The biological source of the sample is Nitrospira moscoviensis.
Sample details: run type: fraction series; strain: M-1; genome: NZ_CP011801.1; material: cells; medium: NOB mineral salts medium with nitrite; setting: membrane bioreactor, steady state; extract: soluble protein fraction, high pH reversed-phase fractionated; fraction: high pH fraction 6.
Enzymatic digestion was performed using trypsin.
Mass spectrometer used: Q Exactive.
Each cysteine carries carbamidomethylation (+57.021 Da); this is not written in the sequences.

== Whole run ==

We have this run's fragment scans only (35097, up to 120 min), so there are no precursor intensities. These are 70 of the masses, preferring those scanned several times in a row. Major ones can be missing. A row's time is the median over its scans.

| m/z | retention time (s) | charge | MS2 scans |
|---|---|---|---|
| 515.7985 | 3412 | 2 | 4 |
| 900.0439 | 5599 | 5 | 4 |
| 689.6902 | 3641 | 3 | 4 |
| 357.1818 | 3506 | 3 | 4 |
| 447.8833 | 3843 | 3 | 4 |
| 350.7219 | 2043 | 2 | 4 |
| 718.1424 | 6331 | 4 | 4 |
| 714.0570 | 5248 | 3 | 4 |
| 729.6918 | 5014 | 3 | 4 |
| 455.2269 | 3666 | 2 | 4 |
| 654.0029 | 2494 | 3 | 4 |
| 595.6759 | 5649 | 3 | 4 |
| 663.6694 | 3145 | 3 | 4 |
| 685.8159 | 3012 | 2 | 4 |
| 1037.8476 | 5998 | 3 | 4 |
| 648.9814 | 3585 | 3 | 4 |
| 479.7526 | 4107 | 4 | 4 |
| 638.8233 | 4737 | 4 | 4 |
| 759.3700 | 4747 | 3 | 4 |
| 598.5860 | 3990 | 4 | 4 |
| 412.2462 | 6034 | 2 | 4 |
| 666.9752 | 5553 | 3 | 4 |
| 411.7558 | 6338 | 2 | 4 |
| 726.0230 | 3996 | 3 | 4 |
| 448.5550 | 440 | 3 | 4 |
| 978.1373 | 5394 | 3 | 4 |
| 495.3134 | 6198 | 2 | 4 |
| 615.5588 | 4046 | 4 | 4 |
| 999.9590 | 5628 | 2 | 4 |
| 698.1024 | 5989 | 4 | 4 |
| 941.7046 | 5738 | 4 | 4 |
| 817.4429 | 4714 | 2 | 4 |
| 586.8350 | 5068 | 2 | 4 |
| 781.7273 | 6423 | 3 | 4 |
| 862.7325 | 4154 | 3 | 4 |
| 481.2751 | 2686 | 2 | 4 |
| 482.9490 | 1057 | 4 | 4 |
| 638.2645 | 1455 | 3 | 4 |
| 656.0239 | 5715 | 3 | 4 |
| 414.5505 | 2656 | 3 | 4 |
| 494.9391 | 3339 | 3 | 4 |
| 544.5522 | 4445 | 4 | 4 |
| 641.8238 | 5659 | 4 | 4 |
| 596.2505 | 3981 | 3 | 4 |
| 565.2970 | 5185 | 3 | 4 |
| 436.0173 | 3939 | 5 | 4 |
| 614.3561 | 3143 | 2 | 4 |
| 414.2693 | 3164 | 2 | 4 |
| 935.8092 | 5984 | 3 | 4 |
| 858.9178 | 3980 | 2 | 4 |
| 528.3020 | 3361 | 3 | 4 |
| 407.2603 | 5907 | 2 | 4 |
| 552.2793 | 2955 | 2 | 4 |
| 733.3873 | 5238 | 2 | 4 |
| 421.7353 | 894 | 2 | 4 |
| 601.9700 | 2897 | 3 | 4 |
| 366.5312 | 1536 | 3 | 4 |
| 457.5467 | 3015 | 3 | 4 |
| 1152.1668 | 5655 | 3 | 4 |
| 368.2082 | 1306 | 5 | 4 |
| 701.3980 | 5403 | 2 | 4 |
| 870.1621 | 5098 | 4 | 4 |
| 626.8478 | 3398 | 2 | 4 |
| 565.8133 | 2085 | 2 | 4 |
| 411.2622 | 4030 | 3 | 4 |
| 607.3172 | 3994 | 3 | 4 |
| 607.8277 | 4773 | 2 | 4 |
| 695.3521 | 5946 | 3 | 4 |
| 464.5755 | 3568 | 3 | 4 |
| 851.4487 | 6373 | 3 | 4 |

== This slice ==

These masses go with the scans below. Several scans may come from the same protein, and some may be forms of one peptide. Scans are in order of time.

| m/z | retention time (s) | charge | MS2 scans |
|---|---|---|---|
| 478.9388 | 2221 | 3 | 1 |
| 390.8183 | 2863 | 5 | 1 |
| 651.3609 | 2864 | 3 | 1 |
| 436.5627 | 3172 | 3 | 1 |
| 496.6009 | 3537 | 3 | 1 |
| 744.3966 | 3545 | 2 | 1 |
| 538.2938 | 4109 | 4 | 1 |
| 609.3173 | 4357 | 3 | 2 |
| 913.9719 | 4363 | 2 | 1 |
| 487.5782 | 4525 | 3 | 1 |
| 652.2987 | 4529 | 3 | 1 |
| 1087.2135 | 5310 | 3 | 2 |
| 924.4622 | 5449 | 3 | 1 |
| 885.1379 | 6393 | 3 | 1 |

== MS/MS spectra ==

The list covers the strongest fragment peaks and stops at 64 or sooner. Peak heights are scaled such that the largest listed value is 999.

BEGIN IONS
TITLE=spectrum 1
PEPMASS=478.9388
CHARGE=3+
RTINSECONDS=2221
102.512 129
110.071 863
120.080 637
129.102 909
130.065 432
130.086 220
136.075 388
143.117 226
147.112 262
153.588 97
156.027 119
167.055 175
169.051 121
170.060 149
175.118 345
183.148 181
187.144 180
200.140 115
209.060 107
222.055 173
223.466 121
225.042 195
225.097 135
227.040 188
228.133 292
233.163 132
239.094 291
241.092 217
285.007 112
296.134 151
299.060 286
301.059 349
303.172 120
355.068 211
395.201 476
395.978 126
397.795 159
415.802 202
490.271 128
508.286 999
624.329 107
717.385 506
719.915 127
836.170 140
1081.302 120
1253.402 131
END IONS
Peptide: HSAVLPIGGQNLTK
Posterior probability: 99%
Other candidates: none
Fragment matches: 147.11 y1; 717.39 y7; 225.10 b2; 296.13 b3; 395.20 b4; 508.29 b5; 303.17 b6++; 129.10 y1-H2O; 130.09 y1-NH3; 490.27 b5-H2O; 228.13 internal IGG; 110.07 immonium H

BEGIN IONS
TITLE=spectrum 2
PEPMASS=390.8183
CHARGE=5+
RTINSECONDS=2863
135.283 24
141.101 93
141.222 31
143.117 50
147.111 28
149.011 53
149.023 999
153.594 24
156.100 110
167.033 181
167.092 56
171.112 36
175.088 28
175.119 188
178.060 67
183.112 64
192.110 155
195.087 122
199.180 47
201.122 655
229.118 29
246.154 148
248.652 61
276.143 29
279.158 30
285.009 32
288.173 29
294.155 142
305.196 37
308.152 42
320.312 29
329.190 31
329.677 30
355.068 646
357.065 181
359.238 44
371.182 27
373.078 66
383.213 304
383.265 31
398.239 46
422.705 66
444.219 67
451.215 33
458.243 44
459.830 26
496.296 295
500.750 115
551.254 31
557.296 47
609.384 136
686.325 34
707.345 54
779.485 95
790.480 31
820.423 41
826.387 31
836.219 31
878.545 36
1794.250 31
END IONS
Peptide: DIVGHPSHATGVGLLLHAR
Posterior probability: 90%
Other candidates: none
Fragment matches: 175.12 y1; 246.15 y2; 383.21 y3; 192.11 y3++; 496.30 y4; 248.65 y4++; 609.38 y5; 305.20 y5++; 779.49 y7; 878.55 y8; 229.12 b2; 201.12 a2; 294.16 internal VGH; 383.27 internal VGLL; 551.25 internal PSHATG

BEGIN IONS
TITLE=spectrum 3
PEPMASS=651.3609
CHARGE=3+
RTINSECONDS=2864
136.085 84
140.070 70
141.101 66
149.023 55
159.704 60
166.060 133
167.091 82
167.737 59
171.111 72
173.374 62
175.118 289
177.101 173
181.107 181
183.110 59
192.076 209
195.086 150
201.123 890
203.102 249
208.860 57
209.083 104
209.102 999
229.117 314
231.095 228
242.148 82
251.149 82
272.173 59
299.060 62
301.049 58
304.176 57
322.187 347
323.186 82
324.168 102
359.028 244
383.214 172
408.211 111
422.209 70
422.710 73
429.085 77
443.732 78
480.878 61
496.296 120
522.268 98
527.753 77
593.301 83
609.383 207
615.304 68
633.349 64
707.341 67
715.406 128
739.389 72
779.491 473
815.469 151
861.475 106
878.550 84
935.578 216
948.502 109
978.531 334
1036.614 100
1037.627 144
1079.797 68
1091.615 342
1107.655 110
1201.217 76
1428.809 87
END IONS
Peptide: DIVGHPSHATGVGLLLHAR picked at isotope +2
Posterior probability: 99%
Other candidates: none
Fragment matches: 175.12 y1; 383.21 y3; 496.30 y4; 609.38 y5; 779.49 y7; 878.55 y8; 935.58 y9; 1036.61 y10; 1107.66 y11; 1428.81 y14; 861.48 y17++; 229.12 b2; 522.27 b5; 422.21 b8++; 527.75 b11-H2O++; 201.12 a2; 322.19 internal LHA; 422.71 b8++ iso1

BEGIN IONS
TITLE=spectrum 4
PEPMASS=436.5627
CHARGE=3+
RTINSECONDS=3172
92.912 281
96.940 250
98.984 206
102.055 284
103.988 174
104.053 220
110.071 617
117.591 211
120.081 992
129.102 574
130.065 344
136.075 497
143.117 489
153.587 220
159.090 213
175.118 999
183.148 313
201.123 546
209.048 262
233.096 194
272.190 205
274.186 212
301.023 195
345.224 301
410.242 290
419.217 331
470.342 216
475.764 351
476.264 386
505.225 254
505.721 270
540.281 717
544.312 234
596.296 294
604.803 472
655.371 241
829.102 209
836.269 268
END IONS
Peptide: VEEMFELVRR
Posterior probability: 99%
Other candidates: none
Fragment matches: 175.12 y1; 272.19 y4++; 410.24 y6++; 475.76 y7++; 540.28 y8++; 604.80 y9++; 596.30 y9-NH3++; 201.12 a2; 102.06 immonium E; 104.05 immonium M; 120.08 immonium F; 476.26 y7++ iso1

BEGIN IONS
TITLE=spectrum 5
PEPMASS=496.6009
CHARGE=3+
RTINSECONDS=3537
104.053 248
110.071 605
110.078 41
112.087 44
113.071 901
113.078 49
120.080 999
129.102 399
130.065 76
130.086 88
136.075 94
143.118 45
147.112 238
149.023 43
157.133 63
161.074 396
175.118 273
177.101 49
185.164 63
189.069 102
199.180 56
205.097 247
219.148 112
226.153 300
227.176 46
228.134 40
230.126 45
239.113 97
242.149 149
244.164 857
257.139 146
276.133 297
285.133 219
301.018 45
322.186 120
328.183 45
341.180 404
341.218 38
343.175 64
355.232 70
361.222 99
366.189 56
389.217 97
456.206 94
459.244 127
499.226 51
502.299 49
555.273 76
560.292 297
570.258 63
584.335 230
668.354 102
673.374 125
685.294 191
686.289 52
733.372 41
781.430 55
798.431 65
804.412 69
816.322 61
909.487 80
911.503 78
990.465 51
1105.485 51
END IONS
Peptide: GMFGAIIVDPKDPK
Posterior probability: 90%
Other candidates: none
Fragment matches: 147.11 y1; 244.16 y2; 584.34 y5; 798.43 y7; 911.50 y8; 189.07 b2; 129.10 y1-H2O; 130.09 y1-NH3; 226.15 y2-H2O; 341.18 y3-H2O; 161.07 a2; 242.15 internal GAI; 276.13 internal FGA; 328.18 internal IVD; 355.23 internal GAII; 389.22 internal FGAI; 456.21 internal DPKD; 104.05 immonium M; 120.08 immonium F
Another precursor seems to contribute: HFVDADMLTHFR/3 at m/z 496.90, with 175.12 y1; 285.13 b2; 322.19 y2; 459.24 y3; 499.23 b4; 560.29 y4; 673.37 y5; 685.29 b6; 804.41 y6

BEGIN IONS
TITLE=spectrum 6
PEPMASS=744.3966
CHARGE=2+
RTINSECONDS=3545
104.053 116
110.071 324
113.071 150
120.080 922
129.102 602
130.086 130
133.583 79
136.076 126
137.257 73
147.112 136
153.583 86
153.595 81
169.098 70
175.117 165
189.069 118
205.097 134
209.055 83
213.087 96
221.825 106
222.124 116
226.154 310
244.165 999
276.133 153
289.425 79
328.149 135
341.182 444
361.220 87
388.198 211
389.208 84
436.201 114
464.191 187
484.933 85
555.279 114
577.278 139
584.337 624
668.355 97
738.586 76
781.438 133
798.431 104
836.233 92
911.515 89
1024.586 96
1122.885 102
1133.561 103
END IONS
The same neutral mass as scan 5, at another charge and at about the same time. Shared peaks include that scan's b2, y1, y2, y5, y7 and y8.
Peptide: GMFGAIIVDPKDPK
Posterior probability: 99%
Other candidates: none
Fragment matches: 147.11 y1; 244.17 y2; 584.34 y5; 798.43 y7; 911.52 y8; 1024.59 y9; 189.07 b2; 464.19 b5; 577.28 b6; 129.10 y1-H2O; 130.09 y1-NH3; 226.15 y2-H2O; 341.18 y3-H2O; 436.20 a5; 205.10 internal FG; 213.09 internal DP; 276.13 internal FGA; 104.05 immonium M; 120.08 immonium F

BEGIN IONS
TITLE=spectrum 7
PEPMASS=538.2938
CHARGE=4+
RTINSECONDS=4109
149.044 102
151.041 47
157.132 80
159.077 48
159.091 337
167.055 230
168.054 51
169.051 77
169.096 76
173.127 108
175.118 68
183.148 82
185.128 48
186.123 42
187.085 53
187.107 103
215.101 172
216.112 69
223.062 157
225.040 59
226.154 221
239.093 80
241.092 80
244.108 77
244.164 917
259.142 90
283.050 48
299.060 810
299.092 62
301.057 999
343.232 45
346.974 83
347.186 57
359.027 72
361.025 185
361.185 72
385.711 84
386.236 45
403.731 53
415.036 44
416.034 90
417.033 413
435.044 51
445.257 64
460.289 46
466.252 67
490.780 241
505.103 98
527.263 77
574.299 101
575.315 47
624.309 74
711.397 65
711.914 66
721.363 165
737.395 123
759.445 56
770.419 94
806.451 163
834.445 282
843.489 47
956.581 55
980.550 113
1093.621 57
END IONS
Peptide: VDAGWTVTNIHLDVTGKVPK
Posterior probability: 90%
Other candidates: none
Fragment matches: 244.16 y2; 343.23 y3; 843.49 y8; 1093.62 y10; 215.10 b2; 226.15 y2-H2O; 187.11 a2; 386.24 internal VTGK; 159.09 immonium W

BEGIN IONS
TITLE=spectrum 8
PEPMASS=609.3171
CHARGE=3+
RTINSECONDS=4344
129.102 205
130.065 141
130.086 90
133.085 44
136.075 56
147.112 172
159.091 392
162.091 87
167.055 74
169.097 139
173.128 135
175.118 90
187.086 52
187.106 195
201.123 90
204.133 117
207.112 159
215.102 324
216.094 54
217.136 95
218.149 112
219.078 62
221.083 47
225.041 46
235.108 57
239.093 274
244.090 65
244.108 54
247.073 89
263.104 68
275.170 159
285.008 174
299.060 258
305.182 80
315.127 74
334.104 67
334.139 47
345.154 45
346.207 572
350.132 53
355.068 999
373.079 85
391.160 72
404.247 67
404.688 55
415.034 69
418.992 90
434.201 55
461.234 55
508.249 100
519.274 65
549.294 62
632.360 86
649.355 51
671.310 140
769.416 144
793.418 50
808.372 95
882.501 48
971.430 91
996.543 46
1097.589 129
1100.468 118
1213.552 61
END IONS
Compared with scan 7, this peptide measures about 324.22 Da lighter. The peaks in common include scan 7's b2. Moved by the same mass: that scan's y8 to 519.27 (y5 here), y10 to 769.42 (y7 here).
Peptide: VDAGWTVTNIHLDVTGK
Posterior probability: 99%
Other candidates: none
Fragment matches: 147.11 y1; 204.13 y2; 305.18 y3; 404.25 y4; 519.27 y5; 632.36 y6; 769.42 y7; 882.50 y8; 996.54 y9; 1097.59 y10; 549.29 y10++; 649.36 y12++; 215.10 b2; 129.10 y1-H2O; 130.09 y1-NH3; 187.11 a2; 244.09 internal DAG; 345.15 internal GWT; 159.09 immonium W

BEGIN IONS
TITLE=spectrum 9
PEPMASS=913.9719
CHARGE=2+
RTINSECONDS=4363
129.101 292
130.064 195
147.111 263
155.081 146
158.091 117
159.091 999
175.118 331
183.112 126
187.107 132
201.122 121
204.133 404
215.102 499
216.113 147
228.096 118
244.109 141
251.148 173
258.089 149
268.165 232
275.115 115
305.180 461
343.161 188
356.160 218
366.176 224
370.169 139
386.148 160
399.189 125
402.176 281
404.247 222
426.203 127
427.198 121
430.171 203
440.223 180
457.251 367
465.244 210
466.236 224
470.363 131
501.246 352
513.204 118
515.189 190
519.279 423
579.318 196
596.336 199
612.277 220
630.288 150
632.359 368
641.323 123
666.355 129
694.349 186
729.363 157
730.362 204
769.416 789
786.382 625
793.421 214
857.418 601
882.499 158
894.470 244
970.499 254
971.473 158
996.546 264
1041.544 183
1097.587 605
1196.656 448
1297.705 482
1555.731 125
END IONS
Peptide: VDAGWTVTNIHLDVTGK picked at isotope +1
Posterior probability: 99%
Other candidates: none
Fragment matches: 147.11 y1; 204.13 y2; 305.18 y3; 404.25 y4; 519.28 y5; 632.36 y6; 769.42 y7; 882.50 y8; 996.55 y9; 1097.59 y10; 1196.66 y11; 1297.71 y12; 215.10 b2; 343.16 b4; 630.29 b6; 729.36 b7; 129.10 y1-H2O; 612.28 b6-H2O; 187.11 a2; 183.11 internal TV-H2O; 201.12 internal TV; 216.11 internal GW-CO; 244.11 internal GW; 251.15 internal IH; 366.18 internal HLD; 430.17 internal DAGW; 465.24 internal HLDV; 466.24 internal TNIH; 159.09 immonium W; 730.36 b7 iso1

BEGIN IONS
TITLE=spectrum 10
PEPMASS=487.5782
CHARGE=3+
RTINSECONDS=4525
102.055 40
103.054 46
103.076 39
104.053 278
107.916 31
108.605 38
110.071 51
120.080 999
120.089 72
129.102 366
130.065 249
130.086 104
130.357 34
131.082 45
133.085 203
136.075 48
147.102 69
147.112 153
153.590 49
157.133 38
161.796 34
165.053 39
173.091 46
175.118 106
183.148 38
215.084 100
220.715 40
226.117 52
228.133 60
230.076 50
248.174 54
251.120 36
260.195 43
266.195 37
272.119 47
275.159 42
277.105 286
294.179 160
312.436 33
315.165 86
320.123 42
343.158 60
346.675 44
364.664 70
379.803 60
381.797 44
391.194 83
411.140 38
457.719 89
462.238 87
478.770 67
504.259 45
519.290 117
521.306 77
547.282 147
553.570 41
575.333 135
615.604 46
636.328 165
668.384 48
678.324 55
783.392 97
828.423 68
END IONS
Peptide: KFDGVMFN[Deamidated]GGIFK
Posterior probability: 99%
Other candidates: none
Fragment matches: 147.11 y1; 294.18 y2; 521.31 y5; 636.33 y6; 783.39 y7; 457.72 y8++; 391.19 b3; 547.28 b5; 678.32 b6; 129.10 y1-H2O; 130.09 y1-NH3; 248.17 a2; 519.29 a5; 228.13 internal GGI; 230.08 internal N[Deamidated]GG; 272.12 internal DGV; 320.12 internal FDG; 343.16 internal N[Deamidated]GGI; 104.05 immonium M; 120.08 immonium F

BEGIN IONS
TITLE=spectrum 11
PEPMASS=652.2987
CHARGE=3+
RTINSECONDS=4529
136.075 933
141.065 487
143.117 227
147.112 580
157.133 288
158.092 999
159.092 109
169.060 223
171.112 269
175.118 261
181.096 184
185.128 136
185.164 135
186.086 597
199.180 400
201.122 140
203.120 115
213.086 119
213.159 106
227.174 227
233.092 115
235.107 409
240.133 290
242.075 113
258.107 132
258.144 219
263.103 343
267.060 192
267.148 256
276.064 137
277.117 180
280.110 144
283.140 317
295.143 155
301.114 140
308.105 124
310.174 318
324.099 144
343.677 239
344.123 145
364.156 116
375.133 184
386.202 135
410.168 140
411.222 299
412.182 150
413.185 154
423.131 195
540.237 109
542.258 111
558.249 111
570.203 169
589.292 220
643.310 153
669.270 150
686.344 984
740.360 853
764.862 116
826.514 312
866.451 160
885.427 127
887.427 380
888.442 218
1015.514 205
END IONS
Peptide: NADFFDTEKFPTMTYK
Posterior probability: 99%
Other candidates: none
Fragment matches: 147.11 y1; 310.17 y2; 411.22 y3; 542.26 y4; 643.31 y5; 740.36 y6; 887.43 y7; 1015.51 y8; 186.09 b2; 301.11 b3; 169.06 b2-NH3; 158.09 a2; 410.17 internal DFF; 136.08 immonium Y

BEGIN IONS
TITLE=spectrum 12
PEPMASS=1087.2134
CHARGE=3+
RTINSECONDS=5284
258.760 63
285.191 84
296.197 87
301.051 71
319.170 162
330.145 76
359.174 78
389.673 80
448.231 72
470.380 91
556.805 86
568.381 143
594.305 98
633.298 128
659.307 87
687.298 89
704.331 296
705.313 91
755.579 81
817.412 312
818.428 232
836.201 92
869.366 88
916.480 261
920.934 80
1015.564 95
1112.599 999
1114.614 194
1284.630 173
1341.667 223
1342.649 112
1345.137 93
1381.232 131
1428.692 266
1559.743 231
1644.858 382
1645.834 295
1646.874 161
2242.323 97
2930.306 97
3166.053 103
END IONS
Peptide: no confident match
Some peaks fit a peptide that may have been co-isolated: GKVIGIDLGTTNSCVAIMSGGDPVVIANAEGSR/3 at m/z 1086.88, with 285.19 b3; 319.17 y3; 568.38 b6; 633.30 y6; 704.33 y7; 817.41 y8; 916.48 y9; 1112.60 y11; 1341.67 y14; 1559.74 y16

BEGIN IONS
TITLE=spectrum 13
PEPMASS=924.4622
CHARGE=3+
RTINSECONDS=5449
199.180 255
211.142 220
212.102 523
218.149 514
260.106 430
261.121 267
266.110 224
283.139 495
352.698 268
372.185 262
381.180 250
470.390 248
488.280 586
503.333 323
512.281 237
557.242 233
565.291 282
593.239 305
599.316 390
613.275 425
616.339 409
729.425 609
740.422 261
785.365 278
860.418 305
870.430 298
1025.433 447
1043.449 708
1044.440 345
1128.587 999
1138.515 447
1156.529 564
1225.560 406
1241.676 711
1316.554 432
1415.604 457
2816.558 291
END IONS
Peptide: LAEHFADGDSICVILGDNIIQGNVAK picked at isotope +2
Posterior probability: 90%
Other candidates: none
Fragment matches: 218.15 y2; 488.28 y5; 616.34 y6; 729.43 y7; 1128.59 y11; 1241.68 y12; 1043.45 b10; 1156.53 b11; 1316.55 b12; 1415.60 b13; 599.32 y6-NH3; 1025.43 b10-H2O; 1138.52 b11-H2O; 260.11 internal CV

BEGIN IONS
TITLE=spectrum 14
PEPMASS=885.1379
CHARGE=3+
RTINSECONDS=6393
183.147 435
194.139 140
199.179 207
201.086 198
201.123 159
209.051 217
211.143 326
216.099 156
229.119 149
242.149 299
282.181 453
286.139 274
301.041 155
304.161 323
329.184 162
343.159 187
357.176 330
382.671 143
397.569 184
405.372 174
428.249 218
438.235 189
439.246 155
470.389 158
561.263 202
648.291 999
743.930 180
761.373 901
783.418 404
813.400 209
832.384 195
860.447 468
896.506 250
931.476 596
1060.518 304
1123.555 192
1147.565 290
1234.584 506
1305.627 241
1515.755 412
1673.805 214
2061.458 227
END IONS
Peptide: AGLDVVDIILQPLASSEAVLSQEER picked at isotope +1
Posterior probability: 99%
Other candidates: none
Fragment matches: 304.16 y2; 561.26 y4; 648.29 y5; 761.37 y6; 860.45 y7; 931.48 y8; 1060.52 y9; 1147.57 y10; 1234.58 y11; 1305.63 y12; 1515.76 y14; 242.15 b3; 357.18 b4; 783.42 b8; 896.51 b9; 813.40 y15-H2O++; 438.24 b5-H2O; 183.15 internal PL-CO; 201.09 internal EA; 201.12 internal LS; 211.14 internal PL; 216.10 internal SQ; 229.12 internal LD; 282.18 internal PLA; 286.14 internal GLD; 428.25 internal VLSQ

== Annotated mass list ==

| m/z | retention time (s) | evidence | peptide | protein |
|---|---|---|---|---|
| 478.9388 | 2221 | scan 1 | HSAVLPIGGQNLTK | ftsA |
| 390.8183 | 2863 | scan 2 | DIVGHPSHATGVGLLLHAR | ftsA |
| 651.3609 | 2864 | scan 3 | DIVGHPSHATGVGLLLHAR picked at isotope +2 | ftsA |
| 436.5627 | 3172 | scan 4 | VEEMFELVRR | ftsA |
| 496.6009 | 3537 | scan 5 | GMFGAIIVDPKDPK | Copper-containing nitrite reductase (A0A0K2GFH4) |
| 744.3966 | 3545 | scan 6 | GMFGAIIVDPKDPK | Copper-containing nitrite reductase (A0A0K2GFH4) |
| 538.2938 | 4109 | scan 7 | VDAGWTVTNIHLDVTGKVPK | osmC |
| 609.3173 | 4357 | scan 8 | VDAGWTVTNIHLDVTGK | osmC |
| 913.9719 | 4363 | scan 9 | VDAGWTVTNIHLDVTGK picked at isotope +1 | osmC |
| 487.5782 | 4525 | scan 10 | KFDGVMFN[Deamidated]GGIFK | Copper-containing nitrite reductase (A0A0K2GFH4) |
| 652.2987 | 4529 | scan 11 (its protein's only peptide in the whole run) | NADFFDTEKFPTMTYK | Lipid/polyisoprenoid-binding YceI-like domain-containing protein (A0A0K2GIZ7) (rests on one peptide) |
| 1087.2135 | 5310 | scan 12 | unknown | - |
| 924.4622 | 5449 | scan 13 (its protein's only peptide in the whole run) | LAEHFADGDSICVILGDNIIQGNVAK picked at isotope +2 | rffH (rests on one peptide) |
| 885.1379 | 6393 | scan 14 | AGLDVVDIILQPLASSEAVLSQEER picked at isotope +1 | ftsA |

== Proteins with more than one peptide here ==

- Scans 1, 2, 3, 4 and 14: 4 peptides of Cell division protein FtsA (ftsA, A0A0K2G7Y0). These scans cover residues 180-204, 230-243, 303-312 and 364-382 of its 413 residues.
- Scans 5, 6 and 10: 2 peptides of Copper-containing nitrite reductase (NITMOv2_3200, A0A0K2GFH4). These scans cover residues 141-154 and 184-196 of its 316 residues.
- Scans 7, 8 and 9: 2 peptides of Osmotically inducible, stress-inducible membrane protein (osmC, A0A0K2GCW1). These scans cover residues 87-106 of its 141 residues.